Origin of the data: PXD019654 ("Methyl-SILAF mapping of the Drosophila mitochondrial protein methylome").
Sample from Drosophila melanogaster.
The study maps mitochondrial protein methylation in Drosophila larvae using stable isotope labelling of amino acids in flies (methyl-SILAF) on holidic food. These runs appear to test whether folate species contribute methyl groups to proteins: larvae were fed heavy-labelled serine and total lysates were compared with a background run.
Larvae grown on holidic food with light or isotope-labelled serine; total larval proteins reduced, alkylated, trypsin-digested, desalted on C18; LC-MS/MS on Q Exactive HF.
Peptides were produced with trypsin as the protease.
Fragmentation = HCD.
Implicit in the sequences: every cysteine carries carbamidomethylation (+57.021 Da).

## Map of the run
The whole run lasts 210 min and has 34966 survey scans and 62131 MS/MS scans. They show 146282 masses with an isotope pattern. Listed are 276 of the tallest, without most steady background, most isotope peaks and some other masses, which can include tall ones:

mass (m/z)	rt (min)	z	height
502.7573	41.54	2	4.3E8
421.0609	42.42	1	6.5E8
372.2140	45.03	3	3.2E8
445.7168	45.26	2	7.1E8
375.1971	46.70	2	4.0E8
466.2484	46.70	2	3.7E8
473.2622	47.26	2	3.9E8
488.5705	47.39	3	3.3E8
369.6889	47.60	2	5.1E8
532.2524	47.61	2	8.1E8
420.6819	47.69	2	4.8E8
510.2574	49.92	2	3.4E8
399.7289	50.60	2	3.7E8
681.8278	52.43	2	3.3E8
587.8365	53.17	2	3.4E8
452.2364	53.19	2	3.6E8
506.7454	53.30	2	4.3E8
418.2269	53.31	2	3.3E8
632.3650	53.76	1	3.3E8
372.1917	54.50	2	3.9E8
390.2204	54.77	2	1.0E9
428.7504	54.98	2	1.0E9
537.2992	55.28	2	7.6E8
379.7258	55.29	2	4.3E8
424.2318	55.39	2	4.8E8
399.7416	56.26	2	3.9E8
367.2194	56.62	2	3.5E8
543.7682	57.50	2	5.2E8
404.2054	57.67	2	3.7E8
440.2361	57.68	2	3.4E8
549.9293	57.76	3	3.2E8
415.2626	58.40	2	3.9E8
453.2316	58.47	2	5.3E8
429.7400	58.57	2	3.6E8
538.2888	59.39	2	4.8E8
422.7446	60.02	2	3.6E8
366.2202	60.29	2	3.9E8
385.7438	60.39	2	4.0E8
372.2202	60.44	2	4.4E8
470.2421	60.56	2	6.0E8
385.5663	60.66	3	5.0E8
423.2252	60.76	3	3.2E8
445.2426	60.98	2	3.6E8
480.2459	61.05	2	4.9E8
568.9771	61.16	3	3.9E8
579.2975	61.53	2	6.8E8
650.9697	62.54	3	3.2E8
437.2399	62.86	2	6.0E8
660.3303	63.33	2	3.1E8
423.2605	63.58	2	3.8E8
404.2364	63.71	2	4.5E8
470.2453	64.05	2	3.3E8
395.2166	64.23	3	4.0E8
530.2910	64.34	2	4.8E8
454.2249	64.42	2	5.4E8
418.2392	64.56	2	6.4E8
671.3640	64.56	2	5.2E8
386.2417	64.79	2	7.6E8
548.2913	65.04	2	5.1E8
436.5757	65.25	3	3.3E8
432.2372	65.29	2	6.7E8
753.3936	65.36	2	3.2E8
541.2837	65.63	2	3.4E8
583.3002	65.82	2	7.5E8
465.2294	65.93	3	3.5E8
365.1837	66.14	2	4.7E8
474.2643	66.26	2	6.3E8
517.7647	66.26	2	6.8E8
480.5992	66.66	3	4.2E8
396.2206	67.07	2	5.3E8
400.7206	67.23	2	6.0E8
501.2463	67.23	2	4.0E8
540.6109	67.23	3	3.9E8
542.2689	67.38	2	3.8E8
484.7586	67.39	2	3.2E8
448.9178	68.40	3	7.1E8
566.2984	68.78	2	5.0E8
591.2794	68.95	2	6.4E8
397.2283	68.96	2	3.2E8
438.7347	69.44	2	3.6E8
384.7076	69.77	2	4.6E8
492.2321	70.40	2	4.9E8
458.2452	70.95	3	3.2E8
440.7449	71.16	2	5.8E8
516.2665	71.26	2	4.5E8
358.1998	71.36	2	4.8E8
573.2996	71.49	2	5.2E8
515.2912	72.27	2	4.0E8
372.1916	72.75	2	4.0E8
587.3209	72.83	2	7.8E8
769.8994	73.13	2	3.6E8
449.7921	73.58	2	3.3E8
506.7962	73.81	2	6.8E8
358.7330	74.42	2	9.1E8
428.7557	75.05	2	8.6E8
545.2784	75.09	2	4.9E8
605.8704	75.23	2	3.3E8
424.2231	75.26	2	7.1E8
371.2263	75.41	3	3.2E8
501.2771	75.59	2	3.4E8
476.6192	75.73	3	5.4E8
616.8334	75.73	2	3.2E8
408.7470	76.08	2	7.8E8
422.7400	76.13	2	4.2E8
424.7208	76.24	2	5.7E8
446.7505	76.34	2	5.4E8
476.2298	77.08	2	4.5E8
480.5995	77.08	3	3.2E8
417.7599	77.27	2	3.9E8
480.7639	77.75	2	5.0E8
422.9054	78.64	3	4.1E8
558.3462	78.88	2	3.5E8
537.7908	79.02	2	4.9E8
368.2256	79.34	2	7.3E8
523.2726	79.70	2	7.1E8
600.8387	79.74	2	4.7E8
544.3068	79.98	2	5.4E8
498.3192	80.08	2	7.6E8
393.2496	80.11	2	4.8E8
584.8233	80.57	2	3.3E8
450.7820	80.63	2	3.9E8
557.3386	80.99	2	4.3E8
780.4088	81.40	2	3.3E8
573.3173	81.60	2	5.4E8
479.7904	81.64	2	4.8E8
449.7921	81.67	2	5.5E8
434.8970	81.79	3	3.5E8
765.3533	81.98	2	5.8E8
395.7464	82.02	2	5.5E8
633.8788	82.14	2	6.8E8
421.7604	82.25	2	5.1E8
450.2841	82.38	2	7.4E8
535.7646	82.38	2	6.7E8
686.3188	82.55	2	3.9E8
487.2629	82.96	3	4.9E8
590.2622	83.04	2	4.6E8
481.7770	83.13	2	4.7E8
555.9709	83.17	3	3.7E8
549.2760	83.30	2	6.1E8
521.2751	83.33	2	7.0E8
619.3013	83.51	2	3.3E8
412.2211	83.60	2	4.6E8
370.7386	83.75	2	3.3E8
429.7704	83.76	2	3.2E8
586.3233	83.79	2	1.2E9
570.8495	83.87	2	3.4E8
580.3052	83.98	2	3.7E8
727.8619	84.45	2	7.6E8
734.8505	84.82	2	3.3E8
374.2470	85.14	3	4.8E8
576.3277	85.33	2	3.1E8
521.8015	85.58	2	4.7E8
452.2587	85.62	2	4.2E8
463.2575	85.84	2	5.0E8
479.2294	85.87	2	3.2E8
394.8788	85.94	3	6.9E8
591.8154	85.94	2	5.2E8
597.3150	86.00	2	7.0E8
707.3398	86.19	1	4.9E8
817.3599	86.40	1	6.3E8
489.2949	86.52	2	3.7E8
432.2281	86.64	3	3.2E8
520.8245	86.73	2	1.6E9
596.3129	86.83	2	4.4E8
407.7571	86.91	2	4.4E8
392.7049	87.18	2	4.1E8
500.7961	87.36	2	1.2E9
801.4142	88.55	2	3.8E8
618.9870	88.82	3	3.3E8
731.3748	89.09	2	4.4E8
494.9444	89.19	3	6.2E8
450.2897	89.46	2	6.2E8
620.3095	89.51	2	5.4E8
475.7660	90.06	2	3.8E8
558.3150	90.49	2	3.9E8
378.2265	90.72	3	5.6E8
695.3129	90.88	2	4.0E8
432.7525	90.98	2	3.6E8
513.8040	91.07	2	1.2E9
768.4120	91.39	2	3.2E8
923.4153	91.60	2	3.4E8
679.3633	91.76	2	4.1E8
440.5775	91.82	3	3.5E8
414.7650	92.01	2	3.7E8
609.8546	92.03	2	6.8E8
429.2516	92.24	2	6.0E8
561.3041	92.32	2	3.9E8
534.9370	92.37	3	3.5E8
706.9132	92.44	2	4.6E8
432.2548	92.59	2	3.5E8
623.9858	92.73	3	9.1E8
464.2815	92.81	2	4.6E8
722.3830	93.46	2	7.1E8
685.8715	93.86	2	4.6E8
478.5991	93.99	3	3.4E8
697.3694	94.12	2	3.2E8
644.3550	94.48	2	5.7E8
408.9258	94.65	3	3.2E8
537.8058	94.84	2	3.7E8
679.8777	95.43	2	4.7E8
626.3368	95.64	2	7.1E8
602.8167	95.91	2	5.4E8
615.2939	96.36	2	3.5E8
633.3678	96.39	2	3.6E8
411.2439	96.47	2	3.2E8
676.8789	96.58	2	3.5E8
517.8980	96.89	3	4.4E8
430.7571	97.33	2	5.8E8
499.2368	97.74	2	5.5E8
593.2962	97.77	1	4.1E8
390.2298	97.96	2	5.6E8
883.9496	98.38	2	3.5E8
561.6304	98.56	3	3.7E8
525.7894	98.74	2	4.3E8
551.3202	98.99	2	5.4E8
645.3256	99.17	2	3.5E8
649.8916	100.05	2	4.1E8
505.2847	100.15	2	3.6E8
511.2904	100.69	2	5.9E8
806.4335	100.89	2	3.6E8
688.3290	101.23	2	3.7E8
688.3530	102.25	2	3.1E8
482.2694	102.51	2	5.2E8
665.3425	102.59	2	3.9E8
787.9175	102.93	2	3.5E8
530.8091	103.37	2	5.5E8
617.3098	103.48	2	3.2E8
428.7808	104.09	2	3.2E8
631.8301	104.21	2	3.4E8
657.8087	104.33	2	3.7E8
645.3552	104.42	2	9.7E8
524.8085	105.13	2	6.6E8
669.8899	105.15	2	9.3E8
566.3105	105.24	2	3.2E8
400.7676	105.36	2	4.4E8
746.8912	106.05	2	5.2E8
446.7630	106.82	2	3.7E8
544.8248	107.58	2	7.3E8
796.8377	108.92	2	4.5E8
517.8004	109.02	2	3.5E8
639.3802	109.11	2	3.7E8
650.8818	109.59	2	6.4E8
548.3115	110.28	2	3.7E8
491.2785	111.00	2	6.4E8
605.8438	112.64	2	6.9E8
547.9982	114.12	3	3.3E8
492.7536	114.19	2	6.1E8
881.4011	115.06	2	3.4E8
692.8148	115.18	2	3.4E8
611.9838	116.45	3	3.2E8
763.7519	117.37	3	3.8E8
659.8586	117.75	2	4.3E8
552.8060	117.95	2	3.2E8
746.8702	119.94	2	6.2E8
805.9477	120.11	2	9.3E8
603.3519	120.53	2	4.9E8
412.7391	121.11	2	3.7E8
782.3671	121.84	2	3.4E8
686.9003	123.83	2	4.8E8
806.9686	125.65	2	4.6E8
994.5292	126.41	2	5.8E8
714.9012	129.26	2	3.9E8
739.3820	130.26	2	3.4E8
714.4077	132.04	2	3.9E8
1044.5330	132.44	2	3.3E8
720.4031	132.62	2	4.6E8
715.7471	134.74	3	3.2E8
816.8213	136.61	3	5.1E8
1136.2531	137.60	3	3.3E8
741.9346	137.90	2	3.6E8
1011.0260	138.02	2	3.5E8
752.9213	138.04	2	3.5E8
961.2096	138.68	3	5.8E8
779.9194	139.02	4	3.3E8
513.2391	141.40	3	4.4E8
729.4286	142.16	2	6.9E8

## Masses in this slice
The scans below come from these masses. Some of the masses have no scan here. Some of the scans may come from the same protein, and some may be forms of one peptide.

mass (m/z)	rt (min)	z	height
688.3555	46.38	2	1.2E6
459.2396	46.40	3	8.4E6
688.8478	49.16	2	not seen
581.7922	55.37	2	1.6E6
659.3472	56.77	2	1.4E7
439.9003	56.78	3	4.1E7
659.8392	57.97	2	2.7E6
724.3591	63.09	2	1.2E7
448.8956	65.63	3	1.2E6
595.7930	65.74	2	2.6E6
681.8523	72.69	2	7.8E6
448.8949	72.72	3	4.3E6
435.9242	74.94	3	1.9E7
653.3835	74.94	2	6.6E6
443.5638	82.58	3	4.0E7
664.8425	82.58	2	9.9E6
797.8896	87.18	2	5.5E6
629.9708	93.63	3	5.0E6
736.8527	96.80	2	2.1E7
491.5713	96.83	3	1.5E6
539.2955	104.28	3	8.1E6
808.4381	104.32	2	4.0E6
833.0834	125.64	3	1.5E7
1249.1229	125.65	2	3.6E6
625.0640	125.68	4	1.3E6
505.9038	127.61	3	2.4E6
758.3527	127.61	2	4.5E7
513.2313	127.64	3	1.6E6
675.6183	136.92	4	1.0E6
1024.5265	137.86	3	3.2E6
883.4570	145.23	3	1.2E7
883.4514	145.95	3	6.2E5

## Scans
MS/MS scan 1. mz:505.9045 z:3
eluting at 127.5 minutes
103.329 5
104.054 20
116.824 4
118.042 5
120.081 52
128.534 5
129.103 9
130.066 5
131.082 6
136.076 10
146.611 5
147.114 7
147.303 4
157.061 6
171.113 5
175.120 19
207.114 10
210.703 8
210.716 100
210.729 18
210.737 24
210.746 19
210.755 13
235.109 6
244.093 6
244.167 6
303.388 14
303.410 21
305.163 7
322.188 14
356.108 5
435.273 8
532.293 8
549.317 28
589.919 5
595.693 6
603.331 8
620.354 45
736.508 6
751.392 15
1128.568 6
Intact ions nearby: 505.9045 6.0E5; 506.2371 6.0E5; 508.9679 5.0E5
Top candidate: ASENESFMANIFR
ID confidence: 99%
Source protein: Very long-chain specific acyl-CoA dehydrogenase, mitochondrial (CG7461-RB, C9QPI7)
Ion assignments:
104.05	imm(M)
120.08	imm(F)
131.08	a2
175.12	y1
207.11	int SF-CO
235.11	int SF
244.09	int EN
305.16	y2-NH3
322.19	y2
435.27	y3
532.29	y4-NH3
549.32	y4
603.33	y5-NH3
620.35	y5
751.39	y6

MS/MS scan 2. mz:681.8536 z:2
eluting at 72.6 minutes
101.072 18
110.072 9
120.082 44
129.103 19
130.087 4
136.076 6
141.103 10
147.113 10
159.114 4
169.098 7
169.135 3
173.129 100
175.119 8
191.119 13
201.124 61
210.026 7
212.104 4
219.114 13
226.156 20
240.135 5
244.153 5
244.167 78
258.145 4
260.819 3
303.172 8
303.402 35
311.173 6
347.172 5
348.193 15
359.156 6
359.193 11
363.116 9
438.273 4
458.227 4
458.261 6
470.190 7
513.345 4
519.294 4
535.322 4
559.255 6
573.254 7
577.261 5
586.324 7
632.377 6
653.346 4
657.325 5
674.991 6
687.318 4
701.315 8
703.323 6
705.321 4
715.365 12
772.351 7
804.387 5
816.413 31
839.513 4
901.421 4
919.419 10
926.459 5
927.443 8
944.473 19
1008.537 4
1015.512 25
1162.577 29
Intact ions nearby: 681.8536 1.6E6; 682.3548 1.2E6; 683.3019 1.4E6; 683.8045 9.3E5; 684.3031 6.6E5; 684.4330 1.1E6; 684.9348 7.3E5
Top candidate: TVFAQTEQVDPK
ID confidence: 99%
Source protein: Very long-chain specific acyl-CoA dehydrogenase, mitochondrial (CG7461-RB, C9QPI7)
Ion assignments:
101.07	imm(Q)
120.08	imm(F)
129.10	y1-H2O
130.09	y1-NH3
147.11	y1
173.13	a2
191.12	int FA-CO
201.12	b2
219.11	int FA
226.16	y2-H2O
244.17	y2
347.17	int FAQ
348.19	b3
359.16	int QTE
359.19	y3
458.23	int TEQV
458.26	y4
586.32	y5
715.37	y6
816.41	y7
926.46	y8-H2O
927.44	y8-NH3
944.47	y8
1015.51	y9
1162.58	y10

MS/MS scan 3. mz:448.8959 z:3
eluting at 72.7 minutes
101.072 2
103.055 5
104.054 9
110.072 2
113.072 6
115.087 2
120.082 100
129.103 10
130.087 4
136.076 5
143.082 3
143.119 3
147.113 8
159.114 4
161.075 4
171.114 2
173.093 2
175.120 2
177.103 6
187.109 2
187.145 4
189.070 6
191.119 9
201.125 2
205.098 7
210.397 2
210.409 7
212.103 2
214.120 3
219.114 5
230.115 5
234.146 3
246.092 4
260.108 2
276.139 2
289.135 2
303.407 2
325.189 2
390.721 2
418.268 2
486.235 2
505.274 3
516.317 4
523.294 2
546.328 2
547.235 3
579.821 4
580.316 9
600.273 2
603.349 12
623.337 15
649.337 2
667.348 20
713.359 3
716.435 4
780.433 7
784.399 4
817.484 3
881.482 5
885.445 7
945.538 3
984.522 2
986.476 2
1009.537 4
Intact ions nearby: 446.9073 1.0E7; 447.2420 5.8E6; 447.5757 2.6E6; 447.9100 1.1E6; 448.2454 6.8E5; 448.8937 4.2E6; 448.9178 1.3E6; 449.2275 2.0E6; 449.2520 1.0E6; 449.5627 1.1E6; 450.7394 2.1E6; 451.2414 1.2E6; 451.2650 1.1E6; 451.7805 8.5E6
Top candidate: FGMGATLSGTM(+15.99)KK
ID confidence: 99%
Source protein: Very long-chain specific acyl-CoA dehydrogenase, mitochondrial (CG7461-RB, C9QPI7)
Ion assignments:
104.05	imm(M)
120.08	imm(F)
129.10	y1-H2O
130.09	y1-NH3
147.11	y1
161.08	int GM-CO
173.09	int AT
177.10	a2
189.07	int GM
201.13	int LS
205.10	b2
212.10	int GAT-H2O
230.12	int GAT
246.09	int GMG
260.11	int MGA
276.14	int M(+15.99)K
390.72	y7^2+
505.27	y10^2+
516.32	y5-CH4SO
523.29	y4
547.24	b6-H2O
580.32	y5
603.35	y6-CH4SO
649.34	y6-H2O
667.35	y6
716.44	y7-CH4SO
780.43	y7
817.48	y8-CH4SO
881.48	y8
945.54	y10-CH4SO
1009.54	y10

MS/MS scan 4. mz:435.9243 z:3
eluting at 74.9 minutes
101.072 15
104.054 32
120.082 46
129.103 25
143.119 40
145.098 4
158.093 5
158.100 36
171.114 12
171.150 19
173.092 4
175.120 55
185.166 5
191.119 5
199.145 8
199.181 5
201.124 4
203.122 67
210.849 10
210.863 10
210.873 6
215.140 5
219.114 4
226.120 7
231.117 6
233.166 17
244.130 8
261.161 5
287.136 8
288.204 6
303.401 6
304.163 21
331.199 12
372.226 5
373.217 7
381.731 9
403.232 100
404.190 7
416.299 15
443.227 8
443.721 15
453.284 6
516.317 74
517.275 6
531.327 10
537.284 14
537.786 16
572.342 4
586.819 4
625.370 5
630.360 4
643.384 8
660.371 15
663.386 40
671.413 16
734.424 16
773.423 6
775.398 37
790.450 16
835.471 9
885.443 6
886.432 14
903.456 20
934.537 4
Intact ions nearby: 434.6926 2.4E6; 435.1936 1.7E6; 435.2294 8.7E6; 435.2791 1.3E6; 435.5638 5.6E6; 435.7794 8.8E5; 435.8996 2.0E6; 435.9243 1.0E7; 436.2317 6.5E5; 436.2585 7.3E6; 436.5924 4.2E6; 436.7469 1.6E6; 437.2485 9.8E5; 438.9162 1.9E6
Top candidate: KDKVTAFIVER
ID confidence: 99%
Source protein: Very long-chain specific acyl-CoA dehydrogenase, mitochondrial (CG7461-RB, C9QPI7)
Ion assignments:
120.08	imm(F)
145.10	int TA-CO
158.09	y1-NH3
173.09	int TA
175.12	y1
191.12	int AF-CO
201.12	int VT
219.11	int AF
226.12	b2-H2O
233.17	int FI-CO
244.13	b2
261.16	int FI
287.14	y2-NH3
304.16	y2
372.23	b3
403.23	y3
453.28	b4-H2O
516.32	y4
572.34	b5
625.37	b6-H2O
643.38	b6
663.39	y5
734.42	y6
773.42	b7-NH3
790.45	b7
835.47	y7
934.54	y8
Probable co-eluting peptide: MVGLQDEDKIR, charge 3, m/z 435.23; its peaks: b2 231.12, y2 288.20, y3 416.30, y4 531.33, y5 660.37, y6 775.40, y7 903.46

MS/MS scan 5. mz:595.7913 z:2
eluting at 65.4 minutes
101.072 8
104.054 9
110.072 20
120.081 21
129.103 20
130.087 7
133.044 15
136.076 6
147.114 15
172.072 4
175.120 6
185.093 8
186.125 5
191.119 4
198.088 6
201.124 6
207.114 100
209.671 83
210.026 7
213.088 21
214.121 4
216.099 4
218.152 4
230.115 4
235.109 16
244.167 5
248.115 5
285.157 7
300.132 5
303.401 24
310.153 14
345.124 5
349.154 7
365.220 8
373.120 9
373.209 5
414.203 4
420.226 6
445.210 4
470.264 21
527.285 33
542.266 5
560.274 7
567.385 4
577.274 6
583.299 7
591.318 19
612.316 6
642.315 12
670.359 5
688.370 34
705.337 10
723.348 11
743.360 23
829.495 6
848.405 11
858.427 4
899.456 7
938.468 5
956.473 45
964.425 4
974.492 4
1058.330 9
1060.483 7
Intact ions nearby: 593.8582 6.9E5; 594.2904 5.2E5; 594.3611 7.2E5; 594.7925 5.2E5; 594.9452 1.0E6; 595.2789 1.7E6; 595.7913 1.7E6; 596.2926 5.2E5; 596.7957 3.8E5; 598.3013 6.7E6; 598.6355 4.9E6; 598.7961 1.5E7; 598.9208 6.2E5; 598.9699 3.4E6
Top candidate: SFGGVTN(+0.98)GPPEK
ID confidence: 99%
Source protein: Very long-chain specific acyl-CoA dehydrogenase, mitochondrial (CG7461-RB, C9QPI7)
Ion assignments:
120.08	imm(F)
129.10	y1-H2O
130.09	y1-NH3
147.11	y1
207.11	a2
214.12	int GGV
235.11	b2
349.15	b4
373.21	y3
470.26	y4
527.29	y5
642.32	y6
743.36	y7
899.46	y9
938.47	y10-H2O
956.47	y10

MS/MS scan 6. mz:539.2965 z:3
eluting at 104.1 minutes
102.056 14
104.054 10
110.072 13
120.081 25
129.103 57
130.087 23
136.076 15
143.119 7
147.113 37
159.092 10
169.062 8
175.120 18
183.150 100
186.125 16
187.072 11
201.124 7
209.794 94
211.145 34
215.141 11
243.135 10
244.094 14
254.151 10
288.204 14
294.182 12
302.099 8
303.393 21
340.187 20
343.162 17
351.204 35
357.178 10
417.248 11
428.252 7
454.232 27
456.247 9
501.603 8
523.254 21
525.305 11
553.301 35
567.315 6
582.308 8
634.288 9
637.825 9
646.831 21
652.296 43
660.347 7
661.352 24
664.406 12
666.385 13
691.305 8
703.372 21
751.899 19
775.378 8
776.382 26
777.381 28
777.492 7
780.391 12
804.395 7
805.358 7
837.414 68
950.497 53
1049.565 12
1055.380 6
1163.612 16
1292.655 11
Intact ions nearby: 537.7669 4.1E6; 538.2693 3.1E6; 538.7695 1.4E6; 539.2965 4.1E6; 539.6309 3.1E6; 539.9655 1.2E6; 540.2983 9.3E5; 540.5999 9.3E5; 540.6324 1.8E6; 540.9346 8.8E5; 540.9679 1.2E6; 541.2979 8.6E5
Top candidate: IPIENVLGKEGDGFK
ID confidence: 99%
Source protein: Very long-chain specific acyl-CoA dehydrogenase, mitochondrial (CG7461-RB, C9QPI7)
Ion assignments:
102.06	imm(E)
120.08	imm(F)
129.10	y1-H2O
130.09	y1-NH3
147.11	y1
169.06	int EG-H2O
183.15	a2
186.13	int GK
187.07	int EG
211.15	b2
215.14	int IE-CO
243.14	int IE
244.09	int EN
294.18	y2
302.10	int EGD
340.19	int PIE
343.16	int ENV
351.20	y3
357.18	int IEN
428.25	int LGKE
454.23	int PIEN
456.25	int IENV
501.60	y14^3+
523.25	y5
553.30	int PIENV
567.32	b5
582.31	y11^2+
634.29	y6-H2O
637.83	y12-H2O^2+
646.83	y12^2+
652.30	y6
666.39	b6
703.37	y13^2+
751.90	y14^2+
780.39	y7
837.41	y8
950.50	y9
1049.57	y10
1163.61	y11
1292.66	y12

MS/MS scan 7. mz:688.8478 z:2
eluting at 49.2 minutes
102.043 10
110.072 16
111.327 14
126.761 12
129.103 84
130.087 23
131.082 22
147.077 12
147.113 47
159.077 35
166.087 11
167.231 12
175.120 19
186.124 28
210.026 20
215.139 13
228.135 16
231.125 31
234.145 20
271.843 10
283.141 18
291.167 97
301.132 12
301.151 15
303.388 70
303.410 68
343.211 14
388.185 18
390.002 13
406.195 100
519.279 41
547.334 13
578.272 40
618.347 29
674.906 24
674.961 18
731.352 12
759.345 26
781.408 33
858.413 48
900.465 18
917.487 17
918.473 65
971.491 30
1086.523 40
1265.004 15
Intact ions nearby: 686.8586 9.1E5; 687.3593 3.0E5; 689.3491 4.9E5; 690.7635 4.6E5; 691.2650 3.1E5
Top candidate: SADGKHYVLN(+0.98)GSK
ID confidence: 99%
Source protein: Very long-chain specific acyl-CoA dehydrogenase, mitochondrial (CG7461-RB, C9QPI7)
Ion assignments:
110.07	imm(H)
129.10	y1-H2O
130.09	y1-NH3
131.08	a2
147.11	y1
159.08	b2
186.12	int GK
234.15	y2
291.17	y3
301.13	int HY
301.15	int DGK
388.19	y4-H2O
406.20	y4
519.28	y5
578.27	b6-H2O
618.35	y6
731.35	a7
759.35	b7
781.41	y7
858.41	b8
900.47	y8-H2O
918.47	y8
971.49	b9
1086.52	b10

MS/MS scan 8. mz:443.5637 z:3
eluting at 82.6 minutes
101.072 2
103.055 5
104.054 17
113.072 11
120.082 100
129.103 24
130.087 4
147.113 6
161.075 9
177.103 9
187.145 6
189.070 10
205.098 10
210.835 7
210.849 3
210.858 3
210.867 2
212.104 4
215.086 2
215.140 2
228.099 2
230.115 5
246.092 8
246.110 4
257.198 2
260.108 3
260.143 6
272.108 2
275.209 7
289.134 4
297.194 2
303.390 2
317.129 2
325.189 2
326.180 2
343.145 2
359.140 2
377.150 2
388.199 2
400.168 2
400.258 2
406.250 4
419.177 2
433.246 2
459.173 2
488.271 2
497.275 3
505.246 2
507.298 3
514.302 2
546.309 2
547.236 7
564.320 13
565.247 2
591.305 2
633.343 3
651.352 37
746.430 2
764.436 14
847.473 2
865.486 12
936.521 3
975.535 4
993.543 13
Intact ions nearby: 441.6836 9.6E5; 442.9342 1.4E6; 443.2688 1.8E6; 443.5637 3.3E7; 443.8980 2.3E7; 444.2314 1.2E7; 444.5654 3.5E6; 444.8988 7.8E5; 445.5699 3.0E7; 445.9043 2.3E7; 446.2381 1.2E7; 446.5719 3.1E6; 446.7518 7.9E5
Against scan 3, the neutral mass is about 16.00 Da lighter. The peaks in common include scan 3's b2 and y1. Shifted by that mass: scan 3's y4 to 507.30, y5 to 564.32, y6 to 651.35, y7 to 764.44, y8 to 865.49.
Top candidate: FGMGATLSGTMKK
ID confidence: 99%
Source protein: Very long-chain specific acyl-CoA dehydrogenase, mitochondrial (CG7461-RB, C9QPI7)
Ion assignments:
104.05	imm(M)
120.08	imm(F)
129.10	y1-H2O
130.09	y1-NH3
147.11	y1
161.08	int GM-CO
177.10	a2
187.15	int TL-CO
189.07	int GM
205.10	b2
212.10	int GAT-H2O
215.14	int TL
228.10	int SGT-H2O
230.12	int GAT
246.09	int GMG
246.11	int SGT
257.20	y2-H2O
260.11	int MGA
260.14	int MK
275.21	y2
317.13	int GMGA
326.18	y6^2+
377.15	int SGTM
406.25	y3
433.25	y8^2+
488.27	y10-H2O^2+
497.28	y10^2+
507.30	y4
546.31	y5-H2O
547.24	b6-H2O
564.32	y5
565.25	b6
591.31	y12^2+
633.34	y6-H2O
651.35	y6
746.43	y7-H2O
764.44	y7
847.47	y8-H2O
865.49	y8
936.52	y9
975.54	y10-H2O
993.54	y10

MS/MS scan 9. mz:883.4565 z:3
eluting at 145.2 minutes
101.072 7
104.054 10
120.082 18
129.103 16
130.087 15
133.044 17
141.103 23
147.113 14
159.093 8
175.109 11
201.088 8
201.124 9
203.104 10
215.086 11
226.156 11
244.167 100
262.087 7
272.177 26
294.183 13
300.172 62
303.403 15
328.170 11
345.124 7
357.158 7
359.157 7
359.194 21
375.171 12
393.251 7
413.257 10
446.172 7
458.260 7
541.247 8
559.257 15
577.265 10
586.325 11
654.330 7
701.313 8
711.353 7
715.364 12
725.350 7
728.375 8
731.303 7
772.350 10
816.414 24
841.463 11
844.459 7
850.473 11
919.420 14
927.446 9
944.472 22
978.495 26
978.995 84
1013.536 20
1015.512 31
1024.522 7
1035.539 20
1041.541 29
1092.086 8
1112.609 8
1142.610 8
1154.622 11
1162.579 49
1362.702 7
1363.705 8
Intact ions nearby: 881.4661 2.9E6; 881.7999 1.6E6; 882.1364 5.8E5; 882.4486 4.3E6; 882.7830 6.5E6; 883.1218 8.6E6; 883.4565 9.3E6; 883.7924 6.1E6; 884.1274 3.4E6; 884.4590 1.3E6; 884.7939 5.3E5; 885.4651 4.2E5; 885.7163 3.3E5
Top candidate: IWISNGGIAEIMTVFAQTEQVDPK selected as M+1
ID confidence: 99%
Source protein: Very long-chain specific acyl-CoA dehydrogenase, mitochondrial (CG7461-RB, C9QPI7)
Ion assignments:
101.07	imm(Q)
104.05	imm(M)
120.08	imm(F)
129.10	y1-H2O
130.09	y1-NH3
147.11	y1
159.09	imm(W)
201.09	int AE
201.12	int IS
226.16	y2-H2O
244.17	y2
272.18	a2
300.17	b2
359.16	int QTE
359.19	y3
413.26	b3
458.26	y4
586.33	y5
654.33	b6-NH3
711.35	b7-NH3
715.36	y6
728.38	b7
816.41	y7
841.46	b8
927.45	y8-NH3
944.47	y8
1015.51	y9
1024.52	b10-NH3
1041.54	b10
1154.62	b11
1162.58	y10
1362.70	y12
1363.71	y12 13C

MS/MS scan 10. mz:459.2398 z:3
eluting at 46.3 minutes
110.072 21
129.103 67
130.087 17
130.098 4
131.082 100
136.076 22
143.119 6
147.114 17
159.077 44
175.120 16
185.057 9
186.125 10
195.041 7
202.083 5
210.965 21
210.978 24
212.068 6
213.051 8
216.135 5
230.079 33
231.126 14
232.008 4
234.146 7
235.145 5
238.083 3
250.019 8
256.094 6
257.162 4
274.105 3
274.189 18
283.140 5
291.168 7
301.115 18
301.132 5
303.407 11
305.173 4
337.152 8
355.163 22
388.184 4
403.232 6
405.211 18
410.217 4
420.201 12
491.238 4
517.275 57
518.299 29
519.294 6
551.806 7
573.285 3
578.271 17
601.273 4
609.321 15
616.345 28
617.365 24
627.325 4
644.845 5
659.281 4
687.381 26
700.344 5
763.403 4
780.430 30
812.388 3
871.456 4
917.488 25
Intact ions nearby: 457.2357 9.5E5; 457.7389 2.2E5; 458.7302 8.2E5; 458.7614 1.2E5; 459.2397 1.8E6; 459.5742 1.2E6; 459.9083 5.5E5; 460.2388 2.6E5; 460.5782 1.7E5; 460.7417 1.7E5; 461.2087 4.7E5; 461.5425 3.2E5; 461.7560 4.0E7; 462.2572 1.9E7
Relative to scan 7, the neutral mass is about 0.98 Da lighter. The peaks in common include that scan's b2, y1, y2 and y3. Moved by the same mass: that scan's y4 to 405.21, y5 to 518.30, y6 to 617.37, y7 to 780.43, y8 to 917.49.
Top candidate: SADGKHYVLNGSK
ID confidence: 99%
Source protein: Very long-chain specific acyl-CoA dehydrogenase, mitochondrial (CG7461-RB, C9QPI7)
Ion assignments:
110.07	imm(H)
129.10	y1-H2O
130.09	y1-NH3
131.08	a2
136.08	imm(Y)
147.11	y1
159.08	b2
186.13	int GK
216.14	y2-H2O
234.15	y2
256.09	b3-H2O
274.11	b3
291.17	y3
301.13	int HY
388.18	y4-NH3
405.21	y4
518.30	y5
551.81	y10^2+
578.27	b6-H2O
609.32	y11^2+
617.37	y6
644.85	y12^2+
763.40	y7-NH3
780.43	y7
917.49	y8

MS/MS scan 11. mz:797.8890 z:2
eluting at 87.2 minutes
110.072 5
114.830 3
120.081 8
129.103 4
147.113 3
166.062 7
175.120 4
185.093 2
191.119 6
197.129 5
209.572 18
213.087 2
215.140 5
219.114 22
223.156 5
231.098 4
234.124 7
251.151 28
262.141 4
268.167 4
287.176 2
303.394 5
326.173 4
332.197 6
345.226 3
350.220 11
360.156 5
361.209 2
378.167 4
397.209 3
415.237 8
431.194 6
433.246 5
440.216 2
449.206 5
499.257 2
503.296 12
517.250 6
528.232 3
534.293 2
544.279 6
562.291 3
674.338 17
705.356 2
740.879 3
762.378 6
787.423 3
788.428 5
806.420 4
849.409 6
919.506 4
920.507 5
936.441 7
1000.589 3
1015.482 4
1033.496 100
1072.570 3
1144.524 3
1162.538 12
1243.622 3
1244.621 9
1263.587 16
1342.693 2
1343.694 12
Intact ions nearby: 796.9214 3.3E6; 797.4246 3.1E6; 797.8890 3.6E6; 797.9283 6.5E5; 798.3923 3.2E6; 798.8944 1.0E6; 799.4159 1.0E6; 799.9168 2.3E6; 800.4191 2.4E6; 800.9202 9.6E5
Top candidate: FALTEPSSGSDAGSIR
ID confidence: 99%
Source protein: Very long-chain specific acyl-CoA dehydrogenase, mitochondrial (CG7461-RB, C9QPI7)
Ion assignments:
120.08	imm(F)
175.12	y1
185.09	int PS
191.12	a2
197.13	int LT-H2O
213.09	int TE-H2O
215.14	int LT
219.11	b2
231.10	int TE
332.20	b3
415.24	b4-H2O
433.25	b4
503.30	y5
517.25	y11^2+
534.29	a5
544.28	b5-H2O
562.29	b5
705.36	y7
762.38	y8
849.41	y9
936.44	y10
1015.48	y11-H2O
1033.50	y11
1144.52	y12-H2O
1162.54	y12
1263.59	y13

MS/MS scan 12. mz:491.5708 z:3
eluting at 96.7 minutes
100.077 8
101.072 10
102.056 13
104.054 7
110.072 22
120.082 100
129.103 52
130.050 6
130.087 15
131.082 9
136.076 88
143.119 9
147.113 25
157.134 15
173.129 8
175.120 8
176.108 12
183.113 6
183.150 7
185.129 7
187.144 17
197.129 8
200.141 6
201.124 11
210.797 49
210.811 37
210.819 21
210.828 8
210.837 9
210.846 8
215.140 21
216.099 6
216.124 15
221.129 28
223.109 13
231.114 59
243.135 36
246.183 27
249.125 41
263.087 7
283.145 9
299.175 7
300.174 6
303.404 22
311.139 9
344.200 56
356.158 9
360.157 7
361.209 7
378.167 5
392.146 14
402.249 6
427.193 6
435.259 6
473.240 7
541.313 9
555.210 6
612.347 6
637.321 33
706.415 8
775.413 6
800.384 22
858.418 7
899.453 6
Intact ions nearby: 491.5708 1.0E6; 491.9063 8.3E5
Top candidate: ASNTAEVYFEDVK
ID confidence: 99%
Source protein: Very long-chain specific acyl-CoA dehydrogenase, mitochondrial (CG7461-RB, C9QPI7)
Ion assignments:
102.06	imm(E)
120.08	imm(F)
129.10	y1-H2O
130.09	y1-NH3
131.08	a2
136.08	imm(Y)
147.11	y1
246.18	y2
356.16	b4-H2O
361.21	y3
392.15	int FED
427.19	b5-H2O
555.21	int YFED
637.32	y5
800.38	y6
899.45	y7

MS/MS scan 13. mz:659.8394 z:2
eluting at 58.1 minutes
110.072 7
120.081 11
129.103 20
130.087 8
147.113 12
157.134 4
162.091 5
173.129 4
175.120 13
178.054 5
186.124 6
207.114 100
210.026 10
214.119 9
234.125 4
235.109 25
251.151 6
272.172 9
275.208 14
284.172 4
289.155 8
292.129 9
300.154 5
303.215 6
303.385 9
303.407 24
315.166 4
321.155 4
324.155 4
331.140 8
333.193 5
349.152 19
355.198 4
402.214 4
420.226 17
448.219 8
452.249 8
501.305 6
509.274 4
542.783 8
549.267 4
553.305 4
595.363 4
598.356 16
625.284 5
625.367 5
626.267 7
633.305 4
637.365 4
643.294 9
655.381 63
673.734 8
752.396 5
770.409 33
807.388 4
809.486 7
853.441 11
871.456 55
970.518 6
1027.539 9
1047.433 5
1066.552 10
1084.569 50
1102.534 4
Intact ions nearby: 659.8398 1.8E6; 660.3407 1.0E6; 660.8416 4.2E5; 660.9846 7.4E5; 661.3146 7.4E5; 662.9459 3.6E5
Compared with scan 5, this peptide measures about 128.10 Da heavier. The peaks in common include scan 5's b2, b4 and y1. Moved by the same mass: that scan's y3 to 501.31 (y4 here), y4 to 598.36 (y5 here), y5 to 655.38 (y6 here), y6 to 770.41 (y7 here), y7 to 871.46 (y8 here).
Top candidate: SFGGVTN(+0.98)GPPEKK
ID confidence: 99%
Source protein: Very long-chain specific acyl-CoA dehydrogenase, mitochondrial (CG7461-RB, C9QPI7)
Ion assignments:
120.08	imm(F)
129.10	y1-H2O
130.09	y1-NH3
147.11	y1
207.11	a2
214.12	int GGV
235.11	b2
275.21	y2
292.13	b3
315.17	int GGVT
321.16	a4
324.16	int PPE
331.14	b4-H2O
349.15	b4
355.20	int PEK
420.23	a5
448.22	b5
452.25	int PPEK
501.31	y4
542.78	y11^2+
549.27	b6
598.36	y5
637.37	y6-H2O
655.38	y6
752.40	y7-H2O
770.41	y7
853.44	y8-H2O
871.46	y8
970.52	y9
1027.54	y10
1066.55	y11-H2O
1084.57	y11

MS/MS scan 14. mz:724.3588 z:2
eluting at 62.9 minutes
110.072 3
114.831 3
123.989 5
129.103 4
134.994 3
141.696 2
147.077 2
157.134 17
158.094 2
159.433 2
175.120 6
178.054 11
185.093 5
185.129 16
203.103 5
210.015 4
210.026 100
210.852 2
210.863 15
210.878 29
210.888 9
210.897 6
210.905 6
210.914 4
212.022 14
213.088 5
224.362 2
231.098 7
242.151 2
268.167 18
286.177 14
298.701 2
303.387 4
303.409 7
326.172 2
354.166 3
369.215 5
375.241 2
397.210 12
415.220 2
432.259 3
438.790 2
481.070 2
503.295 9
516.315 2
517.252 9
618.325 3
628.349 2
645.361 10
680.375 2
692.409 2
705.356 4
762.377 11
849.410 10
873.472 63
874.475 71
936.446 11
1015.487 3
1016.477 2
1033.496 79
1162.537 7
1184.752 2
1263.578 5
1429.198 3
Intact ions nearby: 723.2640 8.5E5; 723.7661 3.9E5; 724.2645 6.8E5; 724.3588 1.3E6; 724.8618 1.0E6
Against scan 11, the neutral mass is about 147.06 Da lighter. The peaks in common include scan 11's y7, y8, y9, y10, y11, y11^2+, y12 and y13. Moved by the same mass: scan 11's b4 to 286.18 (b3 here), b5 to 415.22 (b4 here).
Top candidate: ALTEPSSGSDAGSIR
ID confidence: 99%
Source protein: Very long-chain specific acyl-CoA dehydrogenase, mitochondrial (CG7461-RB, C9QPI7)
Ion assignments:
157.13	a2
158.09	y1-NH3
175.12	y1
185.13	b2
268.17	b3-H2O
286.18	b3
375.24	y3
397.21	b4-H2O
415.22	b4
432.26	y4
503.30	y5
517.25	y11^2+
618.33	y6
705.36	y7
762.38	y8
849.41	y9
936.45	y10
1015.49	y11-H2O
1016.48	y11-NH3
1033.50	y11
1162.54	y12
1263.58	y13

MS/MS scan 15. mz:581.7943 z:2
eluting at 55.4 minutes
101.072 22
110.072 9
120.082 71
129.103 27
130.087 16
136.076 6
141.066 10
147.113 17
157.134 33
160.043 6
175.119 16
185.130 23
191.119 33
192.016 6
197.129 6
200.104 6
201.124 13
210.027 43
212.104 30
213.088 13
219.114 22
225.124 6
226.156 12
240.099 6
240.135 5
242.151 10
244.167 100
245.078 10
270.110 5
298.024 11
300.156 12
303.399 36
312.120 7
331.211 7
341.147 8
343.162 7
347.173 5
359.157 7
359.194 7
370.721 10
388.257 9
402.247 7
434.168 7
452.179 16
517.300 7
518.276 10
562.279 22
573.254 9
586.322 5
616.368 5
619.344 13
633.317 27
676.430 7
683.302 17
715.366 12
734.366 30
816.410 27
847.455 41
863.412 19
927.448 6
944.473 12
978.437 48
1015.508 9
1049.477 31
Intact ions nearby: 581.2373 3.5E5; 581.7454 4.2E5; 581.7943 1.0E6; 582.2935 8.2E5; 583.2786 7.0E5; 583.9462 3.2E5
Relative to scan 2, the neutral mass is about 200.12 Da lighter. Recurring here: scan 2's y1, y2, y3, y5, y6, y7, y8 and y9.
Top candidate: FAQTEQVDPK
ID confidence: 99%
Source protein: Very long-chain specific acyl-CoA dehydrogenase, mitochondrial (CG7461-RB, C9QPI7)
Ion assignments:
101.07	imm(Q)
120.08	imm(F)
129.10	y1-H2O
130.09	y1-NH3
147.11	y1
191.12	a2
219.11	b2
226.16	y2-H2O
244.17	y2
341.15	int QTE-H2O
343.16	int QVD
347.17	b3
359.16	int QTE
359.19	y3
586.32	y5
715.37	y6
816.41	y7
927.45	y8-NH3
944.47	y8
1015.51	y9

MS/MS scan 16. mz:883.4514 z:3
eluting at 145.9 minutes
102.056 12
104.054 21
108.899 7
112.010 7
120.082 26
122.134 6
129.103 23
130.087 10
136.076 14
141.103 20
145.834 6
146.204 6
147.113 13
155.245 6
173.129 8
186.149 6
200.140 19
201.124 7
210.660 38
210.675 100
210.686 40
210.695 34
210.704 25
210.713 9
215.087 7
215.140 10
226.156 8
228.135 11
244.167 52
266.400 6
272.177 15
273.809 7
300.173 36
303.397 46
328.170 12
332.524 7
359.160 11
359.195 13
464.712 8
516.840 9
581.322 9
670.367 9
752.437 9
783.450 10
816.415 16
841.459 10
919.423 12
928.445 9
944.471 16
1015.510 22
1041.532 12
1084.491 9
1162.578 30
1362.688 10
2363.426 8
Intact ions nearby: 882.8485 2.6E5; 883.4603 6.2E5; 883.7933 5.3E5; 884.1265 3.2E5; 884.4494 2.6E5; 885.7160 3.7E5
Top candidate: IWISNGGIAEIMTVFAQTEQVDPK selected as M+1
ID confidence: 65%
Also possible: IWISN(+0.98)GGIAEIMTVFAQTEQVDPK [25%]
Source protein: Very long-chain specific acyl-CoA dehydrogenase, mitochondrial (CG7461-RB, C9QPI7)
Ion assignments for the first candidate:
102.06	imm(E)
104.05	imm(M)
120.08	imm(F)
129.10	y1-H2O
130.09	y1-NH3
147.11	y1
226.16	y2-H2O
228.14	int GGI
244.17	y2
272.18	a2
300.17	b2
359.16	int QTE
359.20	y3
816.42	y7
841.46	b8
944.47	y8
1015.51	y9
1041.53	b10
1162.58	y10
1362.69	y12

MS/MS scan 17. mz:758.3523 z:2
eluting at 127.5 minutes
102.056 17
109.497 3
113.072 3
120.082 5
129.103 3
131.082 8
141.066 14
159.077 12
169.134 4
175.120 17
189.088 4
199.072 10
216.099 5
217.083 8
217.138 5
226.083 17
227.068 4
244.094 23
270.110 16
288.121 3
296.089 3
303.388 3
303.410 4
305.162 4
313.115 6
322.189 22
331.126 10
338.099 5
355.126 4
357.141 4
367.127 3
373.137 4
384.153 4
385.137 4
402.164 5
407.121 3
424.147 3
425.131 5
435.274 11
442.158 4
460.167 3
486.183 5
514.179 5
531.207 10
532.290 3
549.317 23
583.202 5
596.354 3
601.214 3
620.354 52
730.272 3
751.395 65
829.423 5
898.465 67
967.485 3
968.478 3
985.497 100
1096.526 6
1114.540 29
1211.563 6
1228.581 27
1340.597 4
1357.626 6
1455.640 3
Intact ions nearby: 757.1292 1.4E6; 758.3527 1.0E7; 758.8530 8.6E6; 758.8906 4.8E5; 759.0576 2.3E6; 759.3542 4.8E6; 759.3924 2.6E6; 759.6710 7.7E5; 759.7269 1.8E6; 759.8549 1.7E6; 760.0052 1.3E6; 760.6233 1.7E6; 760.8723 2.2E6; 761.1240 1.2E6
The same neutral mass as scan 1, at another charge and at about the same time. Recurring here: scan 1's y1, y2, y3, y4, y5 and y6.
Top candidate: ASENESFMANIFR
ID confidence: 99%
Source protein: Very long-chain specific acyl-CoA dehydrogenase, mitochondrial (CG7461-RB, C9QPI7)
Ion assignments:
102.06	imm(E)
120.08	imm(F)
131.08	a2
141.07	b2-H2O
159.08	b2
175.12	y1
189.09	int SE-CO
199.07	int SE-H2O
216.10	int EN-CO
217.08	int SE
226.08	int EN-H2O
244.09	int EN
270.11	b3-H2O
288.12	b3
305.16	y2-NH3
313.12	int SEN-H2O
322.19	y2
331.13	int SEN
355.13	int ENE-H2O
373.14	int ENE
384.15	b4-H2O
385.14	b4-NH3
402.16	b4
435.27	y3
460.17	int SENE
514.18	b5-NH3
531.21	b5
532.29	y4-NH3
549.32	y4
601.21	b6-NH3
620.35	y5
751.40	y6
898.47	y7
967.49	y8-H2O
968.48	y8-NH3
985.50	y8
1096.53	y9-H2O
1114.54	y9
1211.56	y10-NH3
1228.58	y10
1340.60	y11-NH3
1357.63	y11

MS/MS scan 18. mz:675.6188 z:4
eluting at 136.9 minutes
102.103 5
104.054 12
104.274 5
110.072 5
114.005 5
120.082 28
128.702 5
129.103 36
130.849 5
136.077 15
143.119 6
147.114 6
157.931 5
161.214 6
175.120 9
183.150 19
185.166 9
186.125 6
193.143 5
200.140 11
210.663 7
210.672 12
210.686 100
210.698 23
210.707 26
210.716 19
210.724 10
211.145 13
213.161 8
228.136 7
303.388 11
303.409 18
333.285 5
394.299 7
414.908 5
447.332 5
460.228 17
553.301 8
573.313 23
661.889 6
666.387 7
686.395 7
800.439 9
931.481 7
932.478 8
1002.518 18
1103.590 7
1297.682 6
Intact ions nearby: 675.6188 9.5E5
Top candidate: IPIENVLGKEGDGFKVAMNILNNGR selected as M+1
ID confidence: 90%
Source protein: Very long-chain specific acyl-CoA dehydrogenase, mitochondrial (CG7461-RB, C9QPI7)
Ion assignments:
104.05	imm(M)
120.08	imm(F)
175.12	y1
183.15	a2
211.15	b2
460.23	y4
553.30	int PIENV
573.31	y5
666.39	b6
686.40	y6
800.44	y7
931.48	y8
932.48	y8 13C
1002.52	y9

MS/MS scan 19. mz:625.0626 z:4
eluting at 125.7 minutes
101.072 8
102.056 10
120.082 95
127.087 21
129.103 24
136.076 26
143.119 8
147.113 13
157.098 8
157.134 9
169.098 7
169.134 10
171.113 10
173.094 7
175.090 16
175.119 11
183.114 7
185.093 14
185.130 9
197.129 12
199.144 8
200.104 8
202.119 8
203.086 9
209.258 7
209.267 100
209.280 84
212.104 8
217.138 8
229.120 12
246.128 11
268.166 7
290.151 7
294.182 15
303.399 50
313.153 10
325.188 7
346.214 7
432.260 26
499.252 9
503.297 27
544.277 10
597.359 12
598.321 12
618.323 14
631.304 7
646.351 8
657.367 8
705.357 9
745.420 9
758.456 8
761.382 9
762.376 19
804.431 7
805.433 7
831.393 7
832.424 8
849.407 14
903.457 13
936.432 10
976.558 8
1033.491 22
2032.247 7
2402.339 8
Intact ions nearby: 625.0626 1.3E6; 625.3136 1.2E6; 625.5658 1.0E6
Compared with scan 11, the neutral mass is about 902.46 Da heavier. Recurring here: scan 11's y1, y5, y7, y8, y9, y10 and y11.
Top candidate: VAAEQVYAAFALTEPSSGSDAGSIR
ID confidence: 99%
Source protein: Very long-chain specific acyl-CoA dehydrogenase, mitochondrial (CG7461-RB, C9QPI7)
Ion assignments:
101.07	imm(Q)
102.06	imm(E)
120.08	imm(F)
136.08	imm(Y)
143.12	a2
171.11	b2
175.12	y1
290.15	int AAF
432.26	y4
499.25	b5
503.30	y5
598.32	b6
618.32	y6
705.36	y7
761.38	b7
762.38	y8
804.43	a8
831.39	y9-H2O
832.42	b8
849.41	y9
903.46	b9
936.43	y10
1033.49	y11

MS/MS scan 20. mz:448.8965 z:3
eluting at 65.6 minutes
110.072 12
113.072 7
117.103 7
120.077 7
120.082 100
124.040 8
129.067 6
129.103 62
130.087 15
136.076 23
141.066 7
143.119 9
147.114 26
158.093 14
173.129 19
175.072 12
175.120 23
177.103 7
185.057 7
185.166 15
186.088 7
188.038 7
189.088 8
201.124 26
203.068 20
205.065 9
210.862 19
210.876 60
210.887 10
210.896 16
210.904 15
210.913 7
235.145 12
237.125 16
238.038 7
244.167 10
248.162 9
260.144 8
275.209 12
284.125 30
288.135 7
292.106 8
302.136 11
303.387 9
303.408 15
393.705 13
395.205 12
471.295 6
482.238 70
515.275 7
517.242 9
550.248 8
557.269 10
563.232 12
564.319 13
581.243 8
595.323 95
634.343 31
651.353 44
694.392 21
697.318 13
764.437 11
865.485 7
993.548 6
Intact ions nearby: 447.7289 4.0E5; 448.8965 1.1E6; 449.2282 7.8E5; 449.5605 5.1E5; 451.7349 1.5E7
Compared with scan 8, this peptide measures about 16.00 Da heavier. Recurring here: scan 8's y1, y2, y5, y6, y7, y8 and y10. Moved by the same mass: scan 8's b6 to 581.24.
Top candidate: FGM(+15.99)GATLSGTMKK
ID confidence: 99%
Source protein: Very long-chain specific acyl-CoA dehydrogenase, mitochondrial (CG7461-RB, C9QPI7)
Ion assignments:
120.08	imm(F)
129.10	y1-H2O
130.09	y1-NH3
147.11	y1
177.10	a2
275.21	y2
288.14	b3-CH4SO
517.24	b6-CH4SO
563.23	b6-H2O
564.32	y5
581.24	b6
651.35	y6
764.44	y7
865.49	y8
993.55	y10
Probable co-eluting peptide: DSVISGYR, charge 2, m/z 448.73; its peaks: y1 175.12, b2 203.07, b3 302.14, y3 395.21, y4 482.24, y5 595.32, y6 694.39

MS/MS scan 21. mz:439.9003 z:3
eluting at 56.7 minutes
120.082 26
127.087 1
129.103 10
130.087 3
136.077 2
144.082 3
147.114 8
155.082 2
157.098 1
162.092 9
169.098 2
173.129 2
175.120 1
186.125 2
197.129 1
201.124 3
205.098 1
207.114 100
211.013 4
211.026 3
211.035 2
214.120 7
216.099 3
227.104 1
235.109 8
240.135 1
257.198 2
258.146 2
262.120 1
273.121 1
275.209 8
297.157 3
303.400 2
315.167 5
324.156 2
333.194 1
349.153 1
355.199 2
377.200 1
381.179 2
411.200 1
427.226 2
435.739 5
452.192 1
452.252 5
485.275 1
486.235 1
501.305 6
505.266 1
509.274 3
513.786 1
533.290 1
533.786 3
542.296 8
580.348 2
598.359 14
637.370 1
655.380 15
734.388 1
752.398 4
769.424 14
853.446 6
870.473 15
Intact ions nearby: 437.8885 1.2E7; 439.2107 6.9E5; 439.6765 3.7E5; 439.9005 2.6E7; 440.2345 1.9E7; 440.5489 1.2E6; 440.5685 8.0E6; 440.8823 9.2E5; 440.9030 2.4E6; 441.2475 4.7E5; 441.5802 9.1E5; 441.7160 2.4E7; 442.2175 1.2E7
Against scan 13, the neutral mass is about 0.99 Da lighter. Shared peaks include that scan's b2, b4, y1, y2, y4, y5 and y6. Moved by the same mass, divided by the ion's charge: scan 13's y7 to 769.42, y8 to 870.47, y11^2+ to 542.30.
Top candidate: SFGGVTNGPPEKK
ID confidence: 99%
Source protein: Very long-chain specific acyl-CoA dehydrogenase, mitochondrial (CG7461-RB, C9QPI7)
Ion assignments:
120.08	imm(F)
127.09	int GP-CO
129.10	y1-H2O
130.09	y1-NH3
147.11	y1
155.08	int GP
157.10	int GV
173.13	int VT-CO
201.12	int VT
205.10	int FG
207.11	a2
214.12	int GGV
216.10	int TN
227.10	int PE
235.11	b2
240.14	int EK-H2O
257.20	y2-H2O
258.15	int EK
262.12	int FGG
273.12	int TNG
275.21	y2
297.16	int VTN-H2O
315.17	int VTN
324.16	int PPE
349.15	b4
355.20	int PEK
381.18	int GPPE
427.23	y8-NH3^2+
435.74	y8^2+
452.25	int PPEK
485.28	y9^2+
501.31	y4
505.27	y10-NH3^2+
513.79	y10^2+
533.29	y11-H2O^2+
533.79	y11-NH3^2+
542.30	y11^2+
580.35	y5-H2O
598.36	y5
637.37	y6-H2O
655.38	y6
752.40	y7-NH3
769.42	y7
853.45	y8-NH3
870.47	y8

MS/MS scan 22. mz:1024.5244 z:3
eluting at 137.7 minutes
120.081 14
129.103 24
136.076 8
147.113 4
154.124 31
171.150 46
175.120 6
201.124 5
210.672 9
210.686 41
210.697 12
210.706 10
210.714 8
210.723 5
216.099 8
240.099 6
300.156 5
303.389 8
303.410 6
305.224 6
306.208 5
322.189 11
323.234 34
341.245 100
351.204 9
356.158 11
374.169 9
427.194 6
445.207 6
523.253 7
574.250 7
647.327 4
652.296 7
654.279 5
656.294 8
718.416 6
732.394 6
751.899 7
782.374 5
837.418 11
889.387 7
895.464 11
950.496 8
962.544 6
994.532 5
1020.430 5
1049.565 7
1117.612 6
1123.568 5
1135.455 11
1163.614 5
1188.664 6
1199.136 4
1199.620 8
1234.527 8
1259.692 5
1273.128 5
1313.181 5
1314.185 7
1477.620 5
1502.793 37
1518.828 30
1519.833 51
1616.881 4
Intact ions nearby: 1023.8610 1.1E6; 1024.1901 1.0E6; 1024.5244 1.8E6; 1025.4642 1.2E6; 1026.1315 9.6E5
Top candidate: ASNTAEVYFEDVKIPIENVLGKEGDGFK selected as M+2
ID confidence: 90%
Source protein: Very long-chain specific acyl-CoA dehydrogenase, mitochondrial (CG7461-RB, C9QPI7)
Ion assignments:
120.08	imm(F)
129.10	y1-H2O
136.08	imm(Y)
147.11	y1
300.16	int AEV
351.20	y3
356.16	b4-H2O
374.17	b4
427.19	b5-H2O
445.21	b5
523.25	y5
574.25	b6
652.30	y6
656.29	b7-NH3
751.90	y14^2+
837.42	y8
950.50	y9
1049.57	y10
1163.61	y11
1199.14	y21^2+
1313.18	y23^2+
1502.79	y14

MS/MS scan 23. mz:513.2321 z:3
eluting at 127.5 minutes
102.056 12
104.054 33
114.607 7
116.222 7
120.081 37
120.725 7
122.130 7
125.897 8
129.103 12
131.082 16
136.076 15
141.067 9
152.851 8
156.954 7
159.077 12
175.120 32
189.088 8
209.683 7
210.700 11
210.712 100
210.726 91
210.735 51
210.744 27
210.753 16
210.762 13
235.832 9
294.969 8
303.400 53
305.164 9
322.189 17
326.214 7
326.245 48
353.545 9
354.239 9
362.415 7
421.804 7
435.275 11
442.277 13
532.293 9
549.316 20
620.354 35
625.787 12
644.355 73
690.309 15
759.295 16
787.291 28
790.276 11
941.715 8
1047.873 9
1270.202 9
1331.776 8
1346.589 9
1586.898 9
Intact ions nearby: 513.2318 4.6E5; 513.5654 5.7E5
Compared with scan 1, the neutral mass is about 21.98 Da heavier. Shared peaks include scan 1's y1, y2, y3, y4 and y5.
Top candidate: ASENESFMANIFR with a sodium ion in place of a proton (+21.982 Da) (unlocalised)
ID confidence: 90%
Source protein: Very long-chain specific acyl-CoA dehydrogenase, mitochondrial (CG7461-RB, C9QPI7)
Ion assignments:
102.06	imm(E)
104.05	imm(M)
120.08	imm(F)
131.08	a2
141.07	b2-H2O
159.08	b2
175.12	y1
305.16	y2-NH3
322.19	y2
435.28	y3
532.29	y4-NH3
549.32	y4
620.35	y5
625.79	y10^2+
690.31	y11^2+
759.30	a7
787.29	b7

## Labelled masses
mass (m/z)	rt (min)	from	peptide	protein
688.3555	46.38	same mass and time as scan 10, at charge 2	SADGKHYVLNGSK	Very long-chain specific acyl-CoA dehydrogenase, mitochondrial (C9QPI7)
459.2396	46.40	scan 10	SADGKHYVLNGSK	Very long-chain specific acyl-CoA dehydrogenase, mitochondrial (C9QPI7)
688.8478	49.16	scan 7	SADGKHYVLN(+0.98)GSK	Very long-chain specific acyl-CoA dehydrogenase, mitochondrial (C9QPI7)
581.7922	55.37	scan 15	FAQTEQVDPK	Very long-chain specific acyl-CoA dehydrogenase, mitochondrial (C9QPI7)
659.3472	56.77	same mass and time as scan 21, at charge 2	SFGGVTNGPPEKK	Very long-chain specific acyl-CoA dehydrogenase, mitochondrial (C9QPI7)
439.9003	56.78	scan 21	SFGGVTNGPPEKK	Very long-chain specific acyl-CoA dehydrogenase, mitochondrial (C9QPI7)
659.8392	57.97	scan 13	SFGGVTN(+0.98)GPPEKK	Very long-chain specific acyl-CoA dehydrogenase, mitochondrial (C9QPI7)
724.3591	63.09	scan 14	ALTEPSSGSDAGSIR	Very long-chain specific acyl-CoA dehydrogenase, mitochondrial (C9QPI7)
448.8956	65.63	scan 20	FGM(+15.99)GATLSGTMKK	Very long-chain specific acyl-CoA dehydrogenase, mitochondrial (C9QPI7)
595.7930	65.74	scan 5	SFGGVTN(+0.98)GPPEK	Very long-chain specific acyl-CoA dehydrogenase, mitochondrial (C9QPI7)
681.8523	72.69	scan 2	TVFAQTEQVDPK	Very long-chain specific acyl-CoA dehydrogenase, mitochondrial (C9QPI7)
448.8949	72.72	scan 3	FGMGATLSGTM(+15.99)KK	Very long-chain specific acyl-CoA dehydrogenase, mitochondrial (C9QPI7)
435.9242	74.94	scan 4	KDKVTAFIVER	Very long-chain specific acyl-CoA dehydrogenase, mitochondrial (C9QPI7)
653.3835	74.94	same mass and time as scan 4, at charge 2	KDKVTAFIVER	Very long-chain specific acyl-CoA dehydrogenase, mitochondrial (C9QPI7)
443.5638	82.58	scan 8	FGMGATLSGTMKK	Very long-chain specific acyl-CoA dehydrogenase, mitochondrial (C9QPI7)
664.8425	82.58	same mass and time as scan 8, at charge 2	FGMGATLSGTMKK	Very long-chain specific acyl-CoA dehydrogenase, mitochondrial (C9QPI7)
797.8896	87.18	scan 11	FALTEPSSGSDAGSIR	Very long-chain specific acyl-CoA dehydrogenase, mitochondrial (C9QPI7)
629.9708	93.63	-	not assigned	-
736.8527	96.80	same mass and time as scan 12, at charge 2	ASNTAEVYFEDVK	Very long-chain specific acyl-CoA dehydrogenase, mitochondrial (C9QPI7)
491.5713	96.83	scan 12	ASNTAEVYFEDVK	Very long-chain specific acyl-CoA dehydrogenase, mitochondrial (C9QPI7)
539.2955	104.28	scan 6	IPIENVLGKEGDGFK	Very long-chain specific acyl-CoA dehydrogenase, mitochondrial (C9QPI7)
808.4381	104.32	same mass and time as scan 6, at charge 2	IPIENVLGKEGDGFK	Very long-chain specific acyl-CoA dehydrogenase, mitochondrial (C9QPI7)
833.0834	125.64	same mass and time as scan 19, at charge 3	VAAEQVYAAFALTEPSSGSDAGSIR	Very long-chain specific acyl-CoA dehydrogenase, mitochondrial (C9QPI7)
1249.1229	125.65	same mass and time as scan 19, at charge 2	VAAEQVYAAFALTEPSSGSDAGSIR	Very long-chain specific acyl-CoA dehydrogenase, mitochondrial (C9QPI7)
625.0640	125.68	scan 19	VAAEQVYAAFALTEPSSGSDAGSIR	Very long-chain specific acyl-CoA dehydrogenase, mitochondrial (C9QPI7)
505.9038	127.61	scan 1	ASENESFMANIFR	Very long-chain specific acyl-CoA dehydrogenase, mitochondrial (C9QPI7)
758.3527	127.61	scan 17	ASENESFMANIFR	Very long-chain specific acyl-CoA dehydrogenase, mitochondrial (C9QPI7)
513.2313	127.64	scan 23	ASENESFMANIFR and a sodium ion in place of a proton (+21.982 Da), position not fixed by the fragments	Very long-chain specific acyl-CoA dehydrogenase, mitochondrial (C9QPI7)
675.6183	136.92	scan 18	IPIENVLGKEGDGFKVAMNILNNGR selected as M+1	Very long-chain specific acyl-CoA dehydrogenase, mitochondrial (C9QPI7)
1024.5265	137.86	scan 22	ASNTAEVYFEDVKIPIENVLGKEGDGFK selected as M+2	Very long-chain specific acyl-CoA dehydrogenase, mitochondrial (C9QPI7)
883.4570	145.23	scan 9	IWISNGGIAEIMTVFAQTEQVDPK selected as M+1	Very long-chain specific acyl-CoA dehydrogenase, mitochondrial (C9QPI7)
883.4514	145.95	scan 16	IWISNGGIAEIMTVFAQTEQVDPK selected as M+1 (uncertain)	Very long-chain specific acyl-CoA dehydrogenase, mitochondrial (C9QPI7)

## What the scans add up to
- Scans 1, 2, 3, 4, 5, 6, 7, 8, 9, 10, 11, 12, 13, 14, 15, 16, 17, 18, 19, 20, 21, 22 and 23: 16 peptides of Very long-chain specific acyl-CoA dehydrogenase, mitochondrial (CG7461-RB, C9QPI7). These scans cover residues 57-69, 195-219, 225-261, 266-289 and 294-344 of its 644 residues.